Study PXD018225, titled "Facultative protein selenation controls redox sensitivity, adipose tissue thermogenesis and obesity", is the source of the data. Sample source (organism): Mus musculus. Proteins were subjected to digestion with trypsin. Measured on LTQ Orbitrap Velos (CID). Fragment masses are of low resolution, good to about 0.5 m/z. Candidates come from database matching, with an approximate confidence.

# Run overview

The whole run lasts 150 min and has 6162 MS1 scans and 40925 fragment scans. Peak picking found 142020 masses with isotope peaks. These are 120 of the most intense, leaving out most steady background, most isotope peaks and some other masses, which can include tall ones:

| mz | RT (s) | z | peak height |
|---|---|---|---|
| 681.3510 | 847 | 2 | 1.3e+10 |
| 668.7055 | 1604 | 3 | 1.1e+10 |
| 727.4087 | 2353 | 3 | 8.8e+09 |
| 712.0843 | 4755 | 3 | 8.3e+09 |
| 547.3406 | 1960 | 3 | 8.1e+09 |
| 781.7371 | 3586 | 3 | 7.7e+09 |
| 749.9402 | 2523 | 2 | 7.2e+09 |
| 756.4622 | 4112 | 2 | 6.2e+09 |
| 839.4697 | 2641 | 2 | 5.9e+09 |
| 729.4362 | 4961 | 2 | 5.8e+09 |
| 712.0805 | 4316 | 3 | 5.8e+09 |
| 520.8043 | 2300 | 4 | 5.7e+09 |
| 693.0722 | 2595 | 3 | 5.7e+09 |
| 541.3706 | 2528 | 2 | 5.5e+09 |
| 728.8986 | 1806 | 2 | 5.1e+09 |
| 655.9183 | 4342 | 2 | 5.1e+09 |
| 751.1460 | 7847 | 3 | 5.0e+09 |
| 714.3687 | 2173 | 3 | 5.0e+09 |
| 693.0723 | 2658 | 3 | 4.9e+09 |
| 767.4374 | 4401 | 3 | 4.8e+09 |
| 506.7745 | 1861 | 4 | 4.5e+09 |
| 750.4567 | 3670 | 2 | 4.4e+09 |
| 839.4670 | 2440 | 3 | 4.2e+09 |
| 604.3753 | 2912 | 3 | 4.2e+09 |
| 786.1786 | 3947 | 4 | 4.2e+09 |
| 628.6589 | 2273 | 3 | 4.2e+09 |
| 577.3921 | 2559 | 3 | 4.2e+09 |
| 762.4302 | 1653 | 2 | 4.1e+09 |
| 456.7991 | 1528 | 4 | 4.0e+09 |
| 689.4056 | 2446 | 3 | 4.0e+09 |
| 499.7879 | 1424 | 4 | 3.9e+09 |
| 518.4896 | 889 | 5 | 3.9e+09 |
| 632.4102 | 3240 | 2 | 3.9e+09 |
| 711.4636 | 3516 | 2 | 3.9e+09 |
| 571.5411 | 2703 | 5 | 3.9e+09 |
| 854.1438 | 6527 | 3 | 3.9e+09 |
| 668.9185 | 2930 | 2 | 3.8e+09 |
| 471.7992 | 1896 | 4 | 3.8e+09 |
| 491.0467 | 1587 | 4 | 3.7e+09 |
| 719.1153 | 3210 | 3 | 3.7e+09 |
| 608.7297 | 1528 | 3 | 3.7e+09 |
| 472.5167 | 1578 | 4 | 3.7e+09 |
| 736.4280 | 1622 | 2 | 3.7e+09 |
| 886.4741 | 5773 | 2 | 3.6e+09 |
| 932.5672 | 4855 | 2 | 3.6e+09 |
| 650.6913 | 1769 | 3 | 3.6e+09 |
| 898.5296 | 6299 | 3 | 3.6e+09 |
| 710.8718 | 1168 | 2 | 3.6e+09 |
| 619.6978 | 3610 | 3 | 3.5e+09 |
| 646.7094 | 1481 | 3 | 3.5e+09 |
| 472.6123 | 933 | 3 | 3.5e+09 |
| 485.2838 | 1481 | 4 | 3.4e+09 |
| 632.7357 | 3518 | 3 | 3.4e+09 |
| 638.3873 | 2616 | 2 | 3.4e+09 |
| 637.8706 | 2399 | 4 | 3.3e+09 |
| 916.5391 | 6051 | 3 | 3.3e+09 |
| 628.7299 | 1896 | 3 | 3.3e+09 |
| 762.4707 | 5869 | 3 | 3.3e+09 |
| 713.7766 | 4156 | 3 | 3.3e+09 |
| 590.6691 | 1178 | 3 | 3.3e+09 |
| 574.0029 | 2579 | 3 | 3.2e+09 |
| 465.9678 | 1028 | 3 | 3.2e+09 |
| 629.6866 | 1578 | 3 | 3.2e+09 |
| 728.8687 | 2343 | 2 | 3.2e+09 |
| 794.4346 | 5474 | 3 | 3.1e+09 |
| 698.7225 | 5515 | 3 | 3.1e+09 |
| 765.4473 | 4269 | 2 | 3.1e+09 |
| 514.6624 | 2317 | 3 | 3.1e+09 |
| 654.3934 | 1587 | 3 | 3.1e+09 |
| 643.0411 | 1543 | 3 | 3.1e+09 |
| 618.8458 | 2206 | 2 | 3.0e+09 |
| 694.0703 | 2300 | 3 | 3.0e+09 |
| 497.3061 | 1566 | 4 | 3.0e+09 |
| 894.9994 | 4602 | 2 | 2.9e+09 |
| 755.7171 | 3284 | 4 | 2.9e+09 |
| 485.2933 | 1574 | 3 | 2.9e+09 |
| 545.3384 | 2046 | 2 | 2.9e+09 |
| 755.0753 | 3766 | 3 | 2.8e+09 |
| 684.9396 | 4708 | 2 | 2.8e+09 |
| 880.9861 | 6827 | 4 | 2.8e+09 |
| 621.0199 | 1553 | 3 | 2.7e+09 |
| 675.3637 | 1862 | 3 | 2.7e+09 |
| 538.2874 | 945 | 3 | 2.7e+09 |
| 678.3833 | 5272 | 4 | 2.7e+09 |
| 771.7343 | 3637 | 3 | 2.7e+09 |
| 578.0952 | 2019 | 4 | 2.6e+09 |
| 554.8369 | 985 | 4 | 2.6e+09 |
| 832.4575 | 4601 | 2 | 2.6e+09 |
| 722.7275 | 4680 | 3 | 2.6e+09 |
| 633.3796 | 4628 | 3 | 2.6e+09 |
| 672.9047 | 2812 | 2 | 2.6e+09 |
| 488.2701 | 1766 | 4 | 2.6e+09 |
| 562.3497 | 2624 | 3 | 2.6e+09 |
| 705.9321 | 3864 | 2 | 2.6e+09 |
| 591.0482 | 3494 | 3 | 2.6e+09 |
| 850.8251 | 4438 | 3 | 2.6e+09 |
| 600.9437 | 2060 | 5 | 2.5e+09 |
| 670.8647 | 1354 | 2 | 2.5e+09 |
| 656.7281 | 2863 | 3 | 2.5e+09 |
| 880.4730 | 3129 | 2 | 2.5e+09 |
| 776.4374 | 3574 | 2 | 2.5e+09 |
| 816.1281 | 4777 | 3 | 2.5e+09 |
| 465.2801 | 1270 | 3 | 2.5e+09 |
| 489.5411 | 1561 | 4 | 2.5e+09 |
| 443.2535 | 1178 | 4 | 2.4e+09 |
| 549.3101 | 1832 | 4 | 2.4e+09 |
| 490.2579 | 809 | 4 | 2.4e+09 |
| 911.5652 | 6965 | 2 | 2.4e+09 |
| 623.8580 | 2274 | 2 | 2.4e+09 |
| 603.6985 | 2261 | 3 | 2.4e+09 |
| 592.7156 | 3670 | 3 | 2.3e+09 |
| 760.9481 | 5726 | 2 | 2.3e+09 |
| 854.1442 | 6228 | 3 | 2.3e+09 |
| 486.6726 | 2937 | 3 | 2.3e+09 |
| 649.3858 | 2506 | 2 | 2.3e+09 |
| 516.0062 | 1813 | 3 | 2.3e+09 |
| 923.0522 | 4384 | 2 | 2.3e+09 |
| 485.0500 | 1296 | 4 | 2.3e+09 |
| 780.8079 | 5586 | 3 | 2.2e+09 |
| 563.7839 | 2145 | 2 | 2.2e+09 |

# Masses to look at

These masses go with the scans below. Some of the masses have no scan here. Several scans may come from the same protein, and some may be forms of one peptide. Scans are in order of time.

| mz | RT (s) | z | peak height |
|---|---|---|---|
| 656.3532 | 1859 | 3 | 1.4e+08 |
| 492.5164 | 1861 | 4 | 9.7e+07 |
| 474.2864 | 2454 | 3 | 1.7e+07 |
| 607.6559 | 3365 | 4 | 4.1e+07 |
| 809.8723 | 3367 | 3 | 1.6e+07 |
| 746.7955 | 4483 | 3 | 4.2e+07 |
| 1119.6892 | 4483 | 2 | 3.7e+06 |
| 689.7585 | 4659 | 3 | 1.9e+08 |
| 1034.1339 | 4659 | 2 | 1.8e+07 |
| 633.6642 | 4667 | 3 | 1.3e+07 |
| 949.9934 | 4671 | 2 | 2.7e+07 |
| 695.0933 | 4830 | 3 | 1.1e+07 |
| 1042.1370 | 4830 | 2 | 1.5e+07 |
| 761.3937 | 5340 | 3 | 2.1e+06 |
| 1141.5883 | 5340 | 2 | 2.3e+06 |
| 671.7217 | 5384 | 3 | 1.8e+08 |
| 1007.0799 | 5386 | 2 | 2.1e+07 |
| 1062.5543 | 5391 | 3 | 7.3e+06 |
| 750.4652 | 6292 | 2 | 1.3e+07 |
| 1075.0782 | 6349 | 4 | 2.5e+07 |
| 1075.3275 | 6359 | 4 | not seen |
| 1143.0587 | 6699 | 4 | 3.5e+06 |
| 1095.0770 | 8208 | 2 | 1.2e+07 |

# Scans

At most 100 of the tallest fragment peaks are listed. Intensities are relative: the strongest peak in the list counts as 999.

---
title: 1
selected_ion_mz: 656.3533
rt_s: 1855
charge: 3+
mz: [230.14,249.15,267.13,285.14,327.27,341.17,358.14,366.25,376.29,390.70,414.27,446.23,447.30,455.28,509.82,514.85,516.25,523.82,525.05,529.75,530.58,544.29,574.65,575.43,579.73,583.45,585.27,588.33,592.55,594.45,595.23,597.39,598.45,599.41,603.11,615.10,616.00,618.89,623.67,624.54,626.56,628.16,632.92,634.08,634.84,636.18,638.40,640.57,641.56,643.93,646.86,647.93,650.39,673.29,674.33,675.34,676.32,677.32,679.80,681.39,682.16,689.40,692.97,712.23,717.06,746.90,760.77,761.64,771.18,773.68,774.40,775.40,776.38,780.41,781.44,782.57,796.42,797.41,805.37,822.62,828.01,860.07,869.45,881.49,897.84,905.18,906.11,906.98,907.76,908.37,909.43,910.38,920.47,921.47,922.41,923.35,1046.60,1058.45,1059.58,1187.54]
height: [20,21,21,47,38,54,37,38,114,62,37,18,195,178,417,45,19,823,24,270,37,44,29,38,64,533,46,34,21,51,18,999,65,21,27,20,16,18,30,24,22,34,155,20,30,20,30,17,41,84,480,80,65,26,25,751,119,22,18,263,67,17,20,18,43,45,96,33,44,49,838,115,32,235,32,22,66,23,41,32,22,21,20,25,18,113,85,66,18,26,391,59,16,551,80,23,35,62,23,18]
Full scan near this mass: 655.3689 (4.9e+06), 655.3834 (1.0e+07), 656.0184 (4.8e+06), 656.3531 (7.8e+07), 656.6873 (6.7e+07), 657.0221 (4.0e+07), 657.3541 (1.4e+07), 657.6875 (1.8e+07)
Interpreted peaks:
b7^2+: 597.39
y4: 774.40
b6^2+: 523.82
y3: 675.34
y5: 921.47
b8^2+: 646.86
b5: 909.43
y6^2+: 529.75
b3: 681.39
b4: 780.41
y2: 447.30
b5^2+: 455.28
y3 isotope: 676.32
y4 isotope: 775.40
y1: 376.29
b9^2+: 760.77
y8^2+: 643.93
y5 isotope: 922.41
y6: 1058.45
b5 isotope: 910.38
y7^2+: 594.45
b2: 544.29
y10^2+: 805.37
b6: 1046.60
b4 isotope: 781.44
y6 isotope: 1059.58
y7: 1187.54
Rank 1: [TMT6plex]-QWHVEHFVC[Nethylmaleimide]AK[TMT6plex]
Confidence in the match: very high
Could also be: n/a
Protein: LIM and senescent cell antigen-like-containing domain protein 2 (Lims2, Q91XD2) (or a close relative)

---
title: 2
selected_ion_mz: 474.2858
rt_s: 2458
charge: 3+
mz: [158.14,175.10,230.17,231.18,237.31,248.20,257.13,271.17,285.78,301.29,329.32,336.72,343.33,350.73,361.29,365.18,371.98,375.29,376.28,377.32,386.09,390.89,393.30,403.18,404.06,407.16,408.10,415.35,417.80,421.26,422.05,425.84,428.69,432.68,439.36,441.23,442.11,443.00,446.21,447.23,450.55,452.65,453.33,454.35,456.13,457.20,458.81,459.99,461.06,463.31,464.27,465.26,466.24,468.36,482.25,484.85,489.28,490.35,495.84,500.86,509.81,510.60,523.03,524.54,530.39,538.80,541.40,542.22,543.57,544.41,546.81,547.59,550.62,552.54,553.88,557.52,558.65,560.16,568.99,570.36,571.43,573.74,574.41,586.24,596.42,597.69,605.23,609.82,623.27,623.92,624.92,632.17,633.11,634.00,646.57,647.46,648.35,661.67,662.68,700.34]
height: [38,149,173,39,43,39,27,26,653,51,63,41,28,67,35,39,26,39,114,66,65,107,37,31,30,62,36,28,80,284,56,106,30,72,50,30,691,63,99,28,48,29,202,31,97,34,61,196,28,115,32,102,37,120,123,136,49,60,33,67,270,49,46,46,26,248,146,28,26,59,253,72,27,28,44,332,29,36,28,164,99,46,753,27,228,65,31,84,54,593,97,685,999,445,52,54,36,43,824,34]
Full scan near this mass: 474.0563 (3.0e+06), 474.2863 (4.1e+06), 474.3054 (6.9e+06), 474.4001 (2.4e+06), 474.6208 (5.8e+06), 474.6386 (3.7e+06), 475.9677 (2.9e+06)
Interpreted peaks: -
Rank 1: not identified

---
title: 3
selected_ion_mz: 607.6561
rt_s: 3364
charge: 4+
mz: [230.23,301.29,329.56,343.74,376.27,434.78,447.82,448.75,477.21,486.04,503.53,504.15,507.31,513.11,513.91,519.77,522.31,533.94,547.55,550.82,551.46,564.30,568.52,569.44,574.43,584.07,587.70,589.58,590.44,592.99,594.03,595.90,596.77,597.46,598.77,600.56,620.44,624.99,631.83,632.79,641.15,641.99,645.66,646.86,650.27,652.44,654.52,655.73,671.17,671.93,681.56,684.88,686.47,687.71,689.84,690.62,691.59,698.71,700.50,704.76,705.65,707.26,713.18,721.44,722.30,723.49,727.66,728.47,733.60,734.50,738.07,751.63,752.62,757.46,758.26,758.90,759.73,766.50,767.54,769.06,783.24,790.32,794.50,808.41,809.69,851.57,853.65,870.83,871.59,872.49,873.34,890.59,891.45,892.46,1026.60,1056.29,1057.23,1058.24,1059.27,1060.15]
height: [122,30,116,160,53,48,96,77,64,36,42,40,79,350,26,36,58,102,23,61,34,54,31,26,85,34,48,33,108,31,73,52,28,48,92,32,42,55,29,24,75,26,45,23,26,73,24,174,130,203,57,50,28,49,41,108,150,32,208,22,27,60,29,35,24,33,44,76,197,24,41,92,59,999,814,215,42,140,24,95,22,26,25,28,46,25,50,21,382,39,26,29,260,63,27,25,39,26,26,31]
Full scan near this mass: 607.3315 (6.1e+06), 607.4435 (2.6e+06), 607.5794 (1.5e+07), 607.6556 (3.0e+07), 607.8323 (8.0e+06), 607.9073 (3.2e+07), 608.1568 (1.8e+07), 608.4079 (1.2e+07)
Interpreted peaks:
y10-H2O^2+: 757.46
y12^2+: 871.59
b8^3+: 513.11
y6: 891.45
y13^3+: 700.50
b2^2+: 343.74
y10^2+ or b3-NH3: 766.50
b7^2+: 590.44
b6^2+: 533.94
b8^2+: 769.06
b10^3+: 574.43
y2: 507.31
y6 isotope: 892.46
y1: 376.27
y3: 620.44
b2: 686.47
y5: 794.50
Rank 1: [TMT6plex]-VK[TMT6plex]PLGLLK[TMT6plex]PSSLMK[TMT6plex]
Confidence in the match: very high
Could also be: n/a
Protein: Carnitine O-acetyltransferase (Crat, P47934)

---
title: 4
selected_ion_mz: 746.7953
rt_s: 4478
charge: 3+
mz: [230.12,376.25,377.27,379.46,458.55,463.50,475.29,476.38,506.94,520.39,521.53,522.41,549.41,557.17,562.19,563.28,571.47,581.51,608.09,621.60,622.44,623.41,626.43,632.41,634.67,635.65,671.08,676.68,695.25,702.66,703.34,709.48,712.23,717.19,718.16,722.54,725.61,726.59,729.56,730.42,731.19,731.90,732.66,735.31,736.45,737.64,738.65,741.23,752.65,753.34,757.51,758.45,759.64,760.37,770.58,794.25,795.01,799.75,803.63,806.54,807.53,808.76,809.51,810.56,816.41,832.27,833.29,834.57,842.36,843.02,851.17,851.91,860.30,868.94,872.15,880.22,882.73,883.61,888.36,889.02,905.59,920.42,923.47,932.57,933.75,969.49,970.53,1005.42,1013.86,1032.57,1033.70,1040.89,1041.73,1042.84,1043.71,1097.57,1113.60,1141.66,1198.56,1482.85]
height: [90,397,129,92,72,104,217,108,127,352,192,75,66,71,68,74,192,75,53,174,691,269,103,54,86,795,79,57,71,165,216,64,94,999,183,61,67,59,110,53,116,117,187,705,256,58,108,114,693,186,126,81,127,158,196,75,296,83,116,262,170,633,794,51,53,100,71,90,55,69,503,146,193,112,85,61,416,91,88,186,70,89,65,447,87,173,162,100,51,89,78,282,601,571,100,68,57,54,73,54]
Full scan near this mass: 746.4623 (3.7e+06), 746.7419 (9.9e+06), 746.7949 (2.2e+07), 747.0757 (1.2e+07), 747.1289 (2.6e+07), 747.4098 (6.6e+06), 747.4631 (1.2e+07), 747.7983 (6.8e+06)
Interpreted peaks:
b8^2+: 717.19
b7^2+: 635.65
y4: 735.31
b9^2+: 752.65
y3: 622.44
b10^2+: 808.76
b11^2+: 882.73
y1: 376.25
y3 isotope: 623.41
y5: 806.54
y4 isotope: 736.45
y2: 475.29
b6^2+: 571.47
y6: 969.49
y5 isotope: 807.53
y1 isotope: 377.27
b3: 757.51
a3: 729.56
b7-H2O^2+: 626.43
b3^2+: 379.46
y11^2+: 920.42
y8: 1198.56
y7: 1097.57
y7^2+: 549.41
b6: 1141.66
Rank 1: [TMT6plex]-GLK[TMT6plex]PWTQYAIFVK[TMT6plex]
Confidence in the match: very high
Could also be: n/a
Protein: Insulin receptor (Insr, P15208)

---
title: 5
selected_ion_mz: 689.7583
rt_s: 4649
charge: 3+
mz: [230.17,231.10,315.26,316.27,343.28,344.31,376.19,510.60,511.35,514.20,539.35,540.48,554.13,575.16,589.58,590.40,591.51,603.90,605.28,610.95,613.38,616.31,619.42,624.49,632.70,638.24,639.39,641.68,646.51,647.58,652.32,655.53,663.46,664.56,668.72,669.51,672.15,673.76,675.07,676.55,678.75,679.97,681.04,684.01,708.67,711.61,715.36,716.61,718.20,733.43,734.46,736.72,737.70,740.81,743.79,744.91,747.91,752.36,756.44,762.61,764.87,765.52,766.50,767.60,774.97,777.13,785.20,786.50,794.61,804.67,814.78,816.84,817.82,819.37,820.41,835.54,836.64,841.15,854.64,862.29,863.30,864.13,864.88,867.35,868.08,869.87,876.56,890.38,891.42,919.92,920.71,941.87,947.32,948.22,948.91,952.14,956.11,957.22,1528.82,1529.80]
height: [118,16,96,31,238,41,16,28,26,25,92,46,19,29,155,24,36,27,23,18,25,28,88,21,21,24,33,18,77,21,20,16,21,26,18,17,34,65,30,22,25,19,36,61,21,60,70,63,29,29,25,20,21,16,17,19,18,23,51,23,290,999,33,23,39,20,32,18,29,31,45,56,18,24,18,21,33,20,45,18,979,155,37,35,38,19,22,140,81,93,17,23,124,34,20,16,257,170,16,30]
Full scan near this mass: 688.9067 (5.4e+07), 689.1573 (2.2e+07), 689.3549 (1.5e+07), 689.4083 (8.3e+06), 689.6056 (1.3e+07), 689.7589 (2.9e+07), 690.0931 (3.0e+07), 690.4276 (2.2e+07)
Interpreted peaks:
y13^2+: 863.30
y11^2+: 764.87
b1: 343.28
b7^2+: 589.58
y7 or b12^2+: 890.38
b13^2+: 947.32
a1: 315.26
b3: 539.35
b4-NH3: 619.42
y5: 646.51
b9^2+: 711.61
y12^2+: 814.78
b5: 733.43
y5 isotope: 647.58
y8^2+: 624.49
Rank 1: [TMT6plex]-LPVPPSK[TMT6plex]PFPLFNR
Confidence in the match: very high
Could also be: n/a
Protein: Choline transporter-like protein 3 (Slc44a3, Q921V7)

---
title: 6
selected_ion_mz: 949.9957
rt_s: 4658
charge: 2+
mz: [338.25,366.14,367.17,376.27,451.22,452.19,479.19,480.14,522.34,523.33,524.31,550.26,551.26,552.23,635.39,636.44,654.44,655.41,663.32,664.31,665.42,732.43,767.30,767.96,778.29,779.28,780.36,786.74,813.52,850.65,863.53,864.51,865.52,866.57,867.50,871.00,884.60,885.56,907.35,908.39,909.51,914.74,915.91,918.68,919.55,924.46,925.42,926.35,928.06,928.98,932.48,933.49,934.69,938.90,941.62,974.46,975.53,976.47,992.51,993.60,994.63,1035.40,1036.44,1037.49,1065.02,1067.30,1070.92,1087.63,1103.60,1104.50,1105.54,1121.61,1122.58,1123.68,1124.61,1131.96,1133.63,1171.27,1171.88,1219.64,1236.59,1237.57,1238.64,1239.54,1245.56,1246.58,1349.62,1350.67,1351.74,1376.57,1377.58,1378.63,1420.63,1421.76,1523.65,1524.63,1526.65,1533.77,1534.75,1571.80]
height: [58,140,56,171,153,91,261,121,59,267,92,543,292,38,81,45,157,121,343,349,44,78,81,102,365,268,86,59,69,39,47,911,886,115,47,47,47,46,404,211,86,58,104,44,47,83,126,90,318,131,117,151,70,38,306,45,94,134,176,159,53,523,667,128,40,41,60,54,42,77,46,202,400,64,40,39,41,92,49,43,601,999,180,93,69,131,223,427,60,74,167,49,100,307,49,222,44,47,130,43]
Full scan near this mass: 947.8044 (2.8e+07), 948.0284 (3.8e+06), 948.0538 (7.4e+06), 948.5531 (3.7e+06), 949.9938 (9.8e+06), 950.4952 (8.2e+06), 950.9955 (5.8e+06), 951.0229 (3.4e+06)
Interpreted peaks:
y5: 864.51
y8: 1236.59
b4: 550.26
b8: 1035.40
b7: 907.35
b6: 778.29
b5: 663.32
y2: 523.33
b3: 479.19
y9: 1349.62
b7 isotope: 908.39
y7: 1121.61
y6: 992.51
y1: 376.27
y3: 654.44
a3: 451.22
b2: 366.14
y10: 1420.63
y6-NH3: 975.53
y2 isotope: 524.31
a5: 635.39
b11: 1376.57
b10: 1245.56
a4: 522.34
a2: 338.25
b12: 1523.65
y11: 1533.77
y8-NH3: 1219.64
y7-H2O: 1103.60
Rank 1: C[Nethylmaleimide]HLAIDEQPLMFK[TMT6plex]
Confidence in the match: very high
Could also be: n/a
Protein: LIM and senescent cell antigen-like-containing domain protein 2 (Lims2, Q91XD2)

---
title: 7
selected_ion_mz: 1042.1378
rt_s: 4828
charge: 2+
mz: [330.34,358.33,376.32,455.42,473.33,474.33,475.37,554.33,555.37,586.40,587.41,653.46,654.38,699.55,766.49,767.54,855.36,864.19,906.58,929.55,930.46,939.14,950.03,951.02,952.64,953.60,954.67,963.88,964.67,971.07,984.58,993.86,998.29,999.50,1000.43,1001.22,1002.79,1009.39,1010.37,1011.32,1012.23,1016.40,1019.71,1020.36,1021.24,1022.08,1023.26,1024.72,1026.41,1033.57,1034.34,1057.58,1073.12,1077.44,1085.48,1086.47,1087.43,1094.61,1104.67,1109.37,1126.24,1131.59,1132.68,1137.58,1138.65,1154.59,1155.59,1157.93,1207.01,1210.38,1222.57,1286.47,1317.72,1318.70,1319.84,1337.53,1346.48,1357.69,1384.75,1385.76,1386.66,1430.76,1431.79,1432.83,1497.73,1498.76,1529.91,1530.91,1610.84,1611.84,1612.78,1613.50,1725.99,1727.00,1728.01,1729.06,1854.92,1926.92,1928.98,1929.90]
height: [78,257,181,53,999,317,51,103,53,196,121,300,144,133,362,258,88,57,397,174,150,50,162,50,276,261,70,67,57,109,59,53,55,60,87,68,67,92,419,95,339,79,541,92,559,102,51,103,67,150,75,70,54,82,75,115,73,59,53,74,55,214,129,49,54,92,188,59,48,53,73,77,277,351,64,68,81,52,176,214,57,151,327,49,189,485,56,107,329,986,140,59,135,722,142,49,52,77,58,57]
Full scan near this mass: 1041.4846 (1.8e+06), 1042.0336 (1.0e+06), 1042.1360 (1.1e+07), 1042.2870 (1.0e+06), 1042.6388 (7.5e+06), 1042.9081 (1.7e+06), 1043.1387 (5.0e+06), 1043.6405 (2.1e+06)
Interpreted peaks:
y2: 473.33
b5: 766.49
b13: 1610.84
y2 isotope: 474.33
b4: 653.46
y10: 1317.72
y7: 952.64
b1 or y1-H2O: 358.33
b8: 1131.59
y3: 586.40
b12: 1497.73
y1: 376.32
b11: 1384.75
b6: 929.55
y11: 1430.76
b4 isotope: 654.38
y14: 1725.99
y4: 699.55
b8 isotope: 1132.68
b3: 554.33
y9: 1154.59
a1: 330.34
b7-NH3: 999.50
y12: 1529.91
y9-NH3: 1137.58
Rank 1: [TMT6plex]-QPVVIYSS[Formyl]PGVILPK[TMT6plex]
Confidence in the match: high
Could also be: [TMT6plex]-QPVVIYS[Formyl]SPGVILPK[TMT6plex] - very low
These differ only in where the modification sits.
Protein: Carnitine O-acetyltransferase (Crat, P47934)

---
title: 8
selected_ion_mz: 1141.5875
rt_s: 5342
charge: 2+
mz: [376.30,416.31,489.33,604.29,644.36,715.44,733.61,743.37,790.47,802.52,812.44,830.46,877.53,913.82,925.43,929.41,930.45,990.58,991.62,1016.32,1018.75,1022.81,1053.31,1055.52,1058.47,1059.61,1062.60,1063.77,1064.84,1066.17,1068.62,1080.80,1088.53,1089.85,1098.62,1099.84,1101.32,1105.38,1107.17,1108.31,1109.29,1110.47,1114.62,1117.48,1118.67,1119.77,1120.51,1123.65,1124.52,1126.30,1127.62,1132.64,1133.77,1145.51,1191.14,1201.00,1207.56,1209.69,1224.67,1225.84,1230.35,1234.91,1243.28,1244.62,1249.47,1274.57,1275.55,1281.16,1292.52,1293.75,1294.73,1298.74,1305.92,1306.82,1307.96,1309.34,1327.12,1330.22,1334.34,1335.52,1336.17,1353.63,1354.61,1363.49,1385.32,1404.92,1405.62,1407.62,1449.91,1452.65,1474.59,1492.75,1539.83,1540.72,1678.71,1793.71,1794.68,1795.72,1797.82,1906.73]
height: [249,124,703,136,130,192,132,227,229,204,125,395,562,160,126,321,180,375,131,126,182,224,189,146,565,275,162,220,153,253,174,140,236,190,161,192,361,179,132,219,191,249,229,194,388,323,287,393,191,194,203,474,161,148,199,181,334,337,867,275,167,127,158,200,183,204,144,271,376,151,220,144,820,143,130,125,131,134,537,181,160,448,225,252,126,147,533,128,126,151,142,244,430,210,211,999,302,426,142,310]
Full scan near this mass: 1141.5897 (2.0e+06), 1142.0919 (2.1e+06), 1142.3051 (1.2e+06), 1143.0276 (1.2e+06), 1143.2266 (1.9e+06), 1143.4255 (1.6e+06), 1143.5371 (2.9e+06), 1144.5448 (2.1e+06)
Interpreted peaks:
b14: 1793.71
y9: 1224.67
y2: 489.33
b7: 1058.47
y6: 877.53
b10: 1405.62
precursor-H2O^2+: 1132.64
y10: 1353.63
y12: 1539.83
b5: 830.46
b9: 1292.52
y7: 990.58
b6: 929.41
b15: 1906.73
b14 isotope: 1794.68
y9 isotope: 1225.84
b7 isotope: 1059.61
y1: 376.30
b11: 1492.75
y5: 790.47
b4: 743.37
y10 isotope: 1354.61
b13: 1678.71
y12 isotope: 1540.72
b9-H2O: 1274.57
a8: 1117.48
b6 isotope: 930.45
y11: 1452.65
b8: 1145.51
b9-H2O isotope: 1275.55
b11-H2O: 1474.59
y3: 604.29
y7 isotope: 991.62
b3: 644.36
b5-H2O: 812.44
b2: 416.31
Rank 1: [TMT6plex]-GEC[Nethylmaleimide]VSVESFISGEDIK[TMT6plex]
Confidence in the match: very high
Could also be: n/a
Protein: Signal-induced proliferation-associated 1-like protein 1 (Sipa1l1, Q8C0T5)

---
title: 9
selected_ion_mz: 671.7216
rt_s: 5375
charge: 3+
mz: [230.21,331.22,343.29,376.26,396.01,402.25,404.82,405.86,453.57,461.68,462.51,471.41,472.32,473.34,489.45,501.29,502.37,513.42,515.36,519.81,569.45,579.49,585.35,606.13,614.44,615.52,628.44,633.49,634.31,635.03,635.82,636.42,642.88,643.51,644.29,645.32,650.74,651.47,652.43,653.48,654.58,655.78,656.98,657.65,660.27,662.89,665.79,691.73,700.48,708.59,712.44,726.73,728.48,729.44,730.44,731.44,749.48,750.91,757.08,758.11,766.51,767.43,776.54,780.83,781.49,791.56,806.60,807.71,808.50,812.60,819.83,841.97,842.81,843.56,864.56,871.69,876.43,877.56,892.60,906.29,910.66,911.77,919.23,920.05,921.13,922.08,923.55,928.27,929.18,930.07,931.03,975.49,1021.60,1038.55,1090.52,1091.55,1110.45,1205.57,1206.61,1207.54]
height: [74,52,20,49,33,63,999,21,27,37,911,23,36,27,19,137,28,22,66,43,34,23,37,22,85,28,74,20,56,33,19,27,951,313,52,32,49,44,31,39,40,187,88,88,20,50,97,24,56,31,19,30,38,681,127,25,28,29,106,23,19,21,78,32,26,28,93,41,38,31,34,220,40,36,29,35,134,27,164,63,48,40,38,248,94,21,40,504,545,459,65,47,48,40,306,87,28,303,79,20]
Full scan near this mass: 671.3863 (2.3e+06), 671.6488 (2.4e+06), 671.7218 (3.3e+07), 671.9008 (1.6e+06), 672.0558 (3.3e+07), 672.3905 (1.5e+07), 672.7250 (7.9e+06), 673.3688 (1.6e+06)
Interpreted peaks:
y4^2+: 404.82
y8^2+: 642.88
y5^2+: 462.51
b5: 729.44
b8: 1090.52
b9: 1205.57
b12^2+: 920.05
y12^2+: 841.97
b3: 501.29
b6: 876.43
b5 isotope: 730.44
y10^2+: 757.08
precursor-H2O^3+: 665.79
y11^2+: 806.60
b8 isotope: 1091.55
b4: 614.44
b9 isotope: 1206.61
y3-NH3: 628.44
y2-NH3: 515.36
b2: 402.25
y9^2+: 700.48
b1: 331.22
b7: 975.49
y6^2+: 519.81
y5: 923.55
y6: 1038.55
b3 isotope: 502.37
b4 isotope: 615.52
b6 isotope: 877.56
Rank 1: [TMT6plex]-TAVLDFVDDYLK[TMT6plex]R
Confidence in the match: very high
Could also be: n/a
Protein: Syntaxin-18 (Stx18, Q8VDS8)

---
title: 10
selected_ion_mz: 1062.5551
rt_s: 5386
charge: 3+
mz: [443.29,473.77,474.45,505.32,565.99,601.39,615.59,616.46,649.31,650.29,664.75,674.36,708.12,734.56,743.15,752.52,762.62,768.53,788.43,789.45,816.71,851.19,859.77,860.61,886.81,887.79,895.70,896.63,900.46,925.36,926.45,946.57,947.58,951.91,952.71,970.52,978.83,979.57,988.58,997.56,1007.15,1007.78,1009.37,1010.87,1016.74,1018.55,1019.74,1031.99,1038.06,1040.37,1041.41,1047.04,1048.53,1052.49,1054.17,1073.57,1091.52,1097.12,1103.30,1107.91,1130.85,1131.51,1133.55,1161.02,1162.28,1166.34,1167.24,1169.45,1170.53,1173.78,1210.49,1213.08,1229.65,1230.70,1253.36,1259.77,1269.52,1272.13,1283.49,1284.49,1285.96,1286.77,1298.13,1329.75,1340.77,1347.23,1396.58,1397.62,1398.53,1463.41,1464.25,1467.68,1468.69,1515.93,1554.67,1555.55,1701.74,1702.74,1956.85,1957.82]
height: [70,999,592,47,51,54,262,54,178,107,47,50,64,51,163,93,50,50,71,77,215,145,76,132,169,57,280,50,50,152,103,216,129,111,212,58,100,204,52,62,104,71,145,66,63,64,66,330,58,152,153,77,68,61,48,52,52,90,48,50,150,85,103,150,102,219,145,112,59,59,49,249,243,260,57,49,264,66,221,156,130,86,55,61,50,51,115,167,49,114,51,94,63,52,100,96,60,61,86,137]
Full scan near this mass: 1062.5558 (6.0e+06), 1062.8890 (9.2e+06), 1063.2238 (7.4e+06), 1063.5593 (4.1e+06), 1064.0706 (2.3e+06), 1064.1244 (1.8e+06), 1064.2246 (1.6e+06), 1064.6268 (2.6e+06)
Interpreted peaks:
b4^2+: 473.77
b13^2+: 895.70
b19^2+: 1269.52
b7^2+: 615.59
b18^2+: 1213.08
b7: 1229.65
y11: 1283.49
b4: 946.57
b11^2+: 816.71
y6: 649.31
y16^2+: 886.81
b10^2+: 743.15
y11 isotope: 1284.49
y9: 1040.37
y8: 925.36
b17^2+: 1130.85
b15^2+: 1009.37
y15^2+ or b12-H2O^2+: 851.19
b4 isotope: 947.58
y12: 1396.58
y10: 1169.45
b14^2+: 951.91
y8 isotope: 926.45
y14: 1554.67
y18^2+: 978.83
y14 isotope: 1555.55
y13: 1467.68
y18: 1956.85
y13 isotope: 1468.69
y15 isotope: 1702.74
y15: 1701.74
y10 isotope: 1170.53
b16^2+: 1073.57
y4: 505.32
Rank 1: [TMT6plex]-FK[TMT6plex]PDPSVPSAFSALNEDYIGSGWSR
Confidence in the match: very high
Could also be: n/a
Protein: Nuclease EXOG, mitochondrial (Exog, Q8C163)

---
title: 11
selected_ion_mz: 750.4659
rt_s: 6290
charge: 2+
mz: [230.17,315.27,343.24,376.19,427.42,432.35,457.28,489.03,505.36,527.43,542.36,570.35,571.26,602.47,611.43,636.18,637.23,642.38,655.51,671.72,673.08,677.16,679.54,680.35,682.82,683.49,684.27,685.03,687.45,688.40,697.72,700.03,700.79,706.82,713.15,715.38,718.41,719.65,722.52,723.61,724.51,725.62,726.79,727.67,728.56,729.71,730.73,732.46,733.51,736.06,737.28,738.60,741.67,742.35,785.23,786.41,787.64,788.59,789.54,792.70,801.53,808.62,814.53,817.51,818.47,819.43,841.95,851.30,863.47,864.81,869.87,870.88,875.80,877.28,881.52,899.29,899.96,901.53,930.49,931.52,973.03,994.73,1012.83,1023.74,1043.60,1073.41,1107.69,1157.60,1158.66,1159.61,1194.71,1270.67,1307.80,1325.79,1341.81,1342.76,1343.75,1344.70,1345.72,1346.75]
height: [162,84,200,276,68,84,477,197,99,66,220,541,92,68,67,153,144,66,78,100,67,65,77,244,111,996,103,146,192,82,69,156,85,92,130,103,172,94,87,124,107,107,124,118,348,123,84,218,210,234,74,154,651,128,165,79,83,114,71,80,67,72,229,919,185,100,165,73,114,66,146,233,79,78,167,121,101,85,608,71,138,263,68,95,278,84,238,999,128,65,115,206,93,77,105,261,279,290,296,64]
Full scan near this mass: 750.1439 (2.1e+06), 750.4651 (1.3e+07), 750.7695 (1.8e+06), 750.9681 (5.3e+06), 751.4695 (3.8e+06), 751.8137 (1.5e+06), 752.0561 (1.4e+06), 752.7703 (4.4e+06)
Interpreted peaks:
y10: 1157.60
b4: 683.49
y7: 817.51
precursor-H2O^2+: 741.67
y8: 930.49
b3: 570.35
b2: 457.28
y9: 1043.60
y3-NH3: 376.19
b7: 994.73
b8: 1107.69
a3: 542.36
b1: 343.24
y7 isotope: 818.47
b6: 881.52
y10 isotope: 1158.66
b9: 1194.71
b6-H2O: 863.47
b10-H2O: 1307.80
b3 isotope: 571.26
a1: 315.27
a4: 655.51
b10: 1325.79
y8 isotope: 931.52
Rank 1: [TMT6plex]-LNILPTLISMR
Confidence in the match: very high
Could also be: n/a
Protein: Dedicator of cytokinesis protein 8 (Dock8, Q8C147)

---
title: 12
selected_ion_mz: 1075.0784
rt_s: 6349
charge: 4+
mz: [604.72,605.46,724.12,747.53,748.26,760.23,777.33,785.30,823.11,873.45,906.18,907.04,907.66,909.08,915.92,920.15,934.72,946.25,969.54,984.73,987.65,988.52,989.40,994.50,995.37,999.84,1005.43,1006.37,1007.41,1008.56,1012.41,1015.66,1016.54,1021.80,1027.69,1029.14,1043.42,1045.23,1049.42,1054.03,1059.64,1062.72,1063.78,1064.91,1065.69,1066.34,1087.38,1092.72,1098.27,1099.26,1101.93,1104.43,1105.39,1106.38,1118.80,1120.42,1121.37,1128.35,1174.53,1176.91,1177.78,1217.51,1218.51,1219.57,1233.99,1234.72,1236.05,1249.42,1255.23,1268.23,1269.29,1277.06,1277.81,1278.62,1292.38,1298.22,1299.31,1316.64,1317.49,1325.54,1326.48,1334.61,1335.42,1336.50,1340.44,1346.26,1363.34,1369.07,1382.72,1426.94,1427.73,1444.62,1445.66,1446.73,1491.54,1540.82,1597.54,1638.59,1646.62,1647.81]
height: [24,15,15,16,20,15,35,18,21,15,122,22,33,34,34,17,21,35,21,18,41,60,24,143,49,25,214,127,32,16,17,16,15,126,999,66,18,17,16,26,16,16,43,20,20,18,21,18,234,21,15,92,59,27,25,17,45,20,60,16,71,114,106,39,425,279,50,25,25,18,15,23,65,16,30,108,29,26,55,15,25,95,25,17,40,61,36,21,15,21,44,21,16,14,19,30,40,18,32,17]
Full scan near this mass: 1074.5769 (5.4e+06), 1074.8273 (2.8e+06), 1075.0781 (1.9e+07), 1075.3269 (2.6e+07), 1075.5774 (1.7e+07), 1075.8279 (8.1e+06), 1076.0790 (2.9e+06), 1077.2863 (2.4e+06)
Interpreted peaks:
b8: 1027.69
b19^2+: 1233.99
y8: 1005.43
y8 isotope: 1006.37
y10: 1217.51
y10 isotope: 1218.51
b21^2+: 1334.61
y9: 1104.43
b18^2+: 1177.78
y18^2+: 1029.14
b20^2+: 1277.81
y9 isotope: 1105.39
b17^2+: 1121.37
b26^2+: 1597.54
b22^2+: 1363.34
y7: 777.33
b25^2+: 1540.82
y11: 1316.64
y12: 1444.62
y12 isotope: 1445.66
Rank 1: [TMT6plex]-LSQALGN[Deamidated]ITVVQK[TMT6plex]GEQDLISNGQQVLVC[Nethylmaleimide]NQEGSSR
Confidence in the match: very low
Could also be: [TMT6plex]-LSQ[Deamidated]ALGNITVVQK[TMT6plex]GEQDLISNGQQVLVC[Nethylmaleimide]NQEGSSR - very low; [TMT6plex]-LSQALGNITVVQK[TMT6plex]GEQDLISNGQQVLVC[Nethylmaleimide]NQEGSSR via the M+1 peak - very low; [TMT6plex]-LSQALGNITVVQK[TMT6plex]GEQ[Deamidated]DLISNGQQVLVC[Nethylmaleimide]NQEGSSR - very low
Protein: ATP-dependent (S)-NAD(P)H-hydrate dehydratase (Naxd, Q9CZ42), if the peptide is right

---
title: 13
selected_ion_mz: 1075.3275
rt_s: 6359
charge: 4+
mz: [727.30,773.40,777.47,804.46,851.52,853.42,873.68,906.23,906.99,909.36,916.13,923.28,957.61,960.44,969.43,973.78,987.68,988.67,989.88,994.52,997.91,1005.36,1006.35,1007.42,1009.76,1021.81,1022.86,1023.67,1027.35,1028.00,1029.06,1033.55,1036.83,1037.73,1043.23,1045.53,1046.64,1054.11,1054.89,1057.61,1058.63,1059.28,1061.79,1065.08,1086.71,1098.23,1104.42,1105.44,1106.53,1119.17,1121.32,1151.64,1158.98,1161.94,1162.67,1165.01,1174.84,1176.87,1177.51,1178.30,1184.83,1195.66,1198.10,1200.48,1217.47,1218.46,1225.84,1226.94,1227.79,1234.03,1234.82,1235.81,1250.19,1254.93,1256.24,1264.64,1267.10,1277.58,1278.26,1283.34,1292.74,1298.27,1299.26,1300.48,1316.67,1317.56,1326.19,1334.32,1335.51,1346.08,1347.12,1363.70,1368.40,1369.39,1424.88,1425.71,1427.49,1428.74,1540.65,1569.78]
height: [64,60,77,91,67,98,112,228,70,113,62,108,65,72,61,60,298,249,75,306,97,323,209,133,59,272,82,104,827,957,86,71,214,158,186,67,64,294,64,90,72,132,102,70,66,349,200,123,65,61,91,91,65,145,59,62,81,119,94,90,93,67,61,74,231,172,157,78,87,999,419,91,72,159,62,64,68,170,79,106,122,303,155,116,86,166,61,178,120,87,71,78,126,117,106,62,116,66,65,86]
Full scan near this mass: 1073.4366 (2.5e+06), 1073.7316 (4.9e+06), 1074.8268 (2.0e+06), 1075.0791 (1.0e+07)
Interpreted peaks:
b19^2+: 1234.03
y8: 1005.36
y10: 1217.47
b13^2+: 906.23
y8 isotope: 1006.35
y9: 1104.42
b21^2+: 1334.32
y10 isotope: 1218.46
b20^2+: 1277.58
y9 isotope: 1105.44
b18^2+: 1177.51
y11: 1316.67
y7: 777.47
y10-NH3: 1200.48
y19^2+: 1086.71
Rank 1: [TMT6plex]-LSQALGNITVVQK[TMT6plex]GEQDLISNGQQVLVC[Nethylmaleimide]NQEGSSR via the M+2 peak
Confidence in the match: low
Could also be: [TMT6plex]-LSQALGN[Deamidated]ITVVQK[TMT6plex]GEQDLISNGQQVLVC[Nethylmaleimide]NQEGSSR via the M+1 peak - very low
A deamidated peptide is hard to tell from a heavier isotope of the unmodified one.
Protein: ATP-dependent (S)-NAD(P)H-hydrate dehydratase (Naxd, Q9CZ42), if the peptide is right

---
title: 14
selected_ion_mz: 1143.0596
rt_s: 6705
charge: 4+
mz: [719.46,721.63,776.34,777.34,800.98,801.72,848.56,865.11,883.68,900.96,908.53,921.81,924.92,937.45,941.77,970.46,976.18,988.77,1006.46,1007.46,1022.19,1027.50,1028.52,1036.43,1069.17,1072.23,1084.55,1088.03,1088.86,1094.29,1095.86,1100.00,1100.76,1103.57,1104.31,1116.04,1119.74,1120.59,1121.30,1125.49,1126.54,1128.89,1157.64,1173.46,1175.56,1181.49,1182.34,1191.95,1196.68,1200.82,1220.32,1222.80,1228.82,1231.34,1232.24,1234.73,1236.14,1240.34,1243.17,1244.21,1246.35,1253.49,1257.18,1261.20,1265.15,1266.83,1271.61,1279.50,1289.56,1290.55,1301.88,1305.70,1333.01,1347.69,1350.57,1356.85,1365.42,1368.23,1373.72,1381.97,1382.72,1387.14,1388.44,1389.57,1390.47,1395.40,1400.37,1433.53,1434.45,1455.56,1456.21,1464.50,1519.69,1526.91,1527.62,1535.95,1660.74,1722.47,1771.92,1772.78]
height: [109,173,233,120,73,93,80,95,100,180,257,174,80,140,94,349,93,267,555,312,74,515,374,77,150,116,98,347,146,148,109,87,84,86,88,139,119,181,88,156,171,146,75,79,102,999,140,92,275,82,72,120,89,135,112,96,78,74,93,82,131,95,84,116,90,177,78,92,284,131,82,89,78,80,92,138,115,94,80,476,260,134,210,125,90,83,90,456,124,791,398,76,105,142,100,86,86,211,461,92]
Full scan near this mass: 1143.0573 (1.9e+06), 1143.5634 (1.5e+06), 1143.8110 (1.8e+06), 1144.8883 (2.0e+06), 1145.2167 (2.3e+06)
Interpreted peaks:
b25^2+: 1455.56
y8: 1027.50
b24^2+: 1381.97
y8 isotope: 1028.52
y10: 1289.56
y11: 1388.44
b15^2+: 900.96
b11^2+: 721.63
y9: 1126.54
b21^2+: 1231.34
y10 isotope: 1290.55
y11 isotope: 1389.57
Rank 1: [TMT6plex]-RQPDGPMGPLYASSNPEYLSASDVFPSSVYVPDEWEVPR via the M+1 peak
Confidence in the match: low
Could also be: [TMT6plex]-RQPDGPMGPLYASSN[Deamidated]PEYLSASDVFPSSVYVPDEWEVPR - very low; [TMT6plex]-RQ[Deamidated]PDGPMGPLYASSNPEYLSASDVFPSSVYVPDEWEVPR - very low
A deamidated peptide is hard to tell from a heavier isotope of the unmodified one.
Protein: Insulin receptor (Insr, P15208), if the peptide is right

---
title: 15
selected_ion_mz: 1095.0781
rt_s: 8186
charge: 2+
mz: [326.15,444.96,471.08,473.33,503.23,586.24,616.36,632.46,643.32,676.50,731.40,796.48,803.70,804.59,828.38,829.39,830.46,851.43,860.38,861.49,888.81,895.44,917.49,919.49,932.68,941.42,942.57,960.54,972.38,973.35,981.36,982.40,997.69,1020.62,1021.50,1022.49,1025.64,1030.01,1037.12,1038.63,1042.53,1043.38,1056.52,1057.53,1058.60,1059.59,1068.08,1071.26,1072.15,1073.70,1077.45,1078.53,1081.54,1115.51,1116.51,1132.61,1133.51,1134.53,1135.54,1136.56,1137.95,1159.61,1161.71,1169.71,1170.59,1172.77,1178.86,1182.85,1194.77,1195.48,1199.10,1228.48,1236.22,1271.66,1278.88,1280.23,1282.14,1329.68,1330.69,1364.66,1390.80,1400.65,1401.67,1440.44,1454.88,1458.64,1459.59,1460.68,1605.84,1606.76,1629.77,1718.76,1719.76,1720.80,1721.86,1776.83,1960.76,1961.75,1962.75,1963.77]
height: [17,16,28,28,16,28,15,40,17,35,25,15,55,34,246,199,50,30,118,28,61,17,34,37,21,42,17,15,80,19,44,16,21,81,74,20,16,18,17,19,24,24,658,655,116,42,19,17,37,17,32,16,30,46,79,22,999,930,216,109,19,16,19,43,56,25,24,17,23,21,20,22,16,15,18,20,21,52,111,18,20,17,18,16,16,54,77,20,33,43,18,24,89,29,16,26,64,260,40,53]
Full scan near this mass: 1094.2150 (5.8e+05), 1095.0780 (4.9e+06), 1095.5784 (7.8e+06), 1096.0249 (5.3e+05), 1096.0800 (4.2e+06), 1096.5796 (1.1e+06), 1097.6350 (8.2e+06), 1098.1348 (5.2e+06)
Interpreted peaks:
b8: 1133.51
y10: 1056.52
y8: 860.38
b7: 1020.62
b8-NH3: 1116.51
b11: 1458.64
b10: 1329.68
b8-H2O: 1115.51
y11: 1169.71
y9-H2O: 941.42
b6: 919.49
b12: 1605.84
y8 isotope: 861.49
y5: 471.08
y7: 731.40
b13: 1718.76
y9-H2O isotope: 942.57
Rank 1: [TMT6plex]-SMIDNETLPVEFLGGQPL
Confidence in the match: very high
Could also be: n/a
Protein: Carnitine O-acetyltransferase (Crat, P47934)

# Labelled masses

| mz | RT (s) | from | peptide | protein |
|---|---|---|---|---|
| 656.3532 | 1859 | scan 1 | [TMT6plex]-QWHVEHFVC[Nethylmaleimide]AK[TMT6plex] | Lims2 (or a close relative) |
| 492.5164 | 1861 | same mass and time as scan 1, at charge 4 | [TMT6plex]-QWHVEHFVC[Nethylmaleimide]AK[TMT6plex] | Lims2 (or a close relative) |
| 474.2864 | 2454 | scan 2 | unknown | - |
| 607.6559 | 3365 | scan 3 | [TMT6plex]-VK[TMT6plex]PLGLLK[TMT6plex]PSSLMK[TMT6plex] | Crat |
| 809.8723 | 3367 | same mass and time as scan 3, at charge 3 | [TMT6plex]-VK[TMT6plex]PLGLLK[TMT6plex]PSSLMK[TMT6plex] | Crat |
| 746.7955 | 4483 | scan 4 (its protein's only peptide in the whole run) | [TMT6plex]-GLK[TMT6plex]PWTQYAIFVK[TMT6plex] | Insr (rests on one peptide) |
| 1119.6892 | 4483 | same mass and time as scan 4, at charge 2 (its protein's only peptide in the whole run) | [TMT6plex]-GLK[TMT6plex]PWTQYAIFVK[TMT6plex] | Insr (rests on one peptide) |
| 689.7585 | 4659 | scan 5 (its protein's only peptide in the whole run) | [TMT6plex]-LPVPPSK[TMT6plex]PFPLFNR | Slc44a3 (rests on one peptide) |
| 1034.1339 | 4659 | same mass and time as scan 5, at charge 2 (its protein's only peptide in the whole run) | [TMT6plex]-LPVPPSK[TMT6plex]PFPLFNR | Slc44a3 (rests on one peptide) |
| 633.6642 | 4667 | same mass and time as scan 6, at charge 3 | C[Nethylmaleimide]HLAIDEQPLMFK[TMT6plex] | Lims2 |
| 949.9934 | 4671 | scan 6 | C[Nethylmaleimide]HLAIDEQPLMFK[TMT6plex] | Lims2 |
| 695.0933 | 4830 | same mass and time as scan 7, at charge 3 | [TMT6plex]-QPVVIYSS[Formyl]PGVILPK[TMT6plex] (site uncertain) | Crat |
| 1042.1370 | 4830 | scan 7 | [TMT6plex]-QPVVIYSS[Formyl]PGVILPK[TMT6plex] (site uncertain) | Crat |
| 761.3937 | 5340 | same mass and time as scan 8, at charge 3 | [TMT6plex]-GEC[Nethylmaleimide]VSVESFISGEDIK[TMT6plex] | Sipa1l1 |
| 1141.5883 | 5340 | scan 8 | [TMT6plex]-GEC[Nethylmaleimide]VSVESFISGEDIK[TMT6plex] | Sipa1l1 |
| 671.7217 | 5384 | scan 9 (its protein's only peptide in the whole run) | [TMT6plex]-TAVLDFVDDYLK[TMT6plex]R | Stx18 (rests on one peptide) |
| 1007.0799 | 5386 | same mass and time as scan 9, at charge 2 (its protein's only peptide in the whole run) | [TMT6plex]-TAVLDFVDDYLK[TMT6plex]R | Stx18 (rests on one peptide) |
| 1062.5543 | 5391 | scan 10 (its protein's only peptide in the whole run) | [TMT6plex]-FK[TMT6plex]PDPSVPSAFSALNEDYIGSGWSR | Exog (rests on one peptide) |
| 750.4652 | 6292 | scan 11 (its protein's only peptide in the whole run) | [TMT6plex]-LNILPTLISMR | Dock8 (rests on one peptide) |
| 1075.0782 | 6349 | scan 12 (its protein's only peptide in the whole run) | [TMT6plex]-LSQALGN[Deamidated]ITVVQK[TMT6plex]GEQDLISNGQQVLVC[Nethylmaleimide]NQEGSSR (only a guess) | Naxd, if the peptide is right (rests on one peptide) |
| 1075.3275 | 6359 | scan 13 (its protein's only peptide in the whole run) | [TMT6plex]-LSQALGNITVVQK[TMT6plex]GEQDLISNGQQVLVC[Nethylmaleimide]NQEGSSR via the M+2 peak (uncertain) | Naxd, if the peptide is right (rests on one peptide) |
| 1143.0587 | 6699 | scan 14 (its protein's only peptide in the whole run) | [TMT6plex]-RQPDGPMGPLYASSNPEYLSASDVFPSSVYVPDEWEVPR via the M+1 peak (only a guess) | Insr, if the peptide is right (rests on one peptide) |
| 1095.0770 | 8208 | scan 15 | [TMT6plex]-SMIDNETLPVEFLGGQPL | Crat |

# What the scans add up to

- Scans 1 and 6: 2 peptides of LIM and senescent cell antigen-like-containing domain protein 2 (Lims2, Q91XD2). These scans cover residues 143-155 and 216-226 of its 341 residues. 1 of the peptides could also come from a close relative.
- Scans 3, 7 and 15: 3 peptides of Carnitine O-acetyltransferase (Crat, P47934). These scans cover residues 10-23, 112-126 and 151-168 of its 626 residues.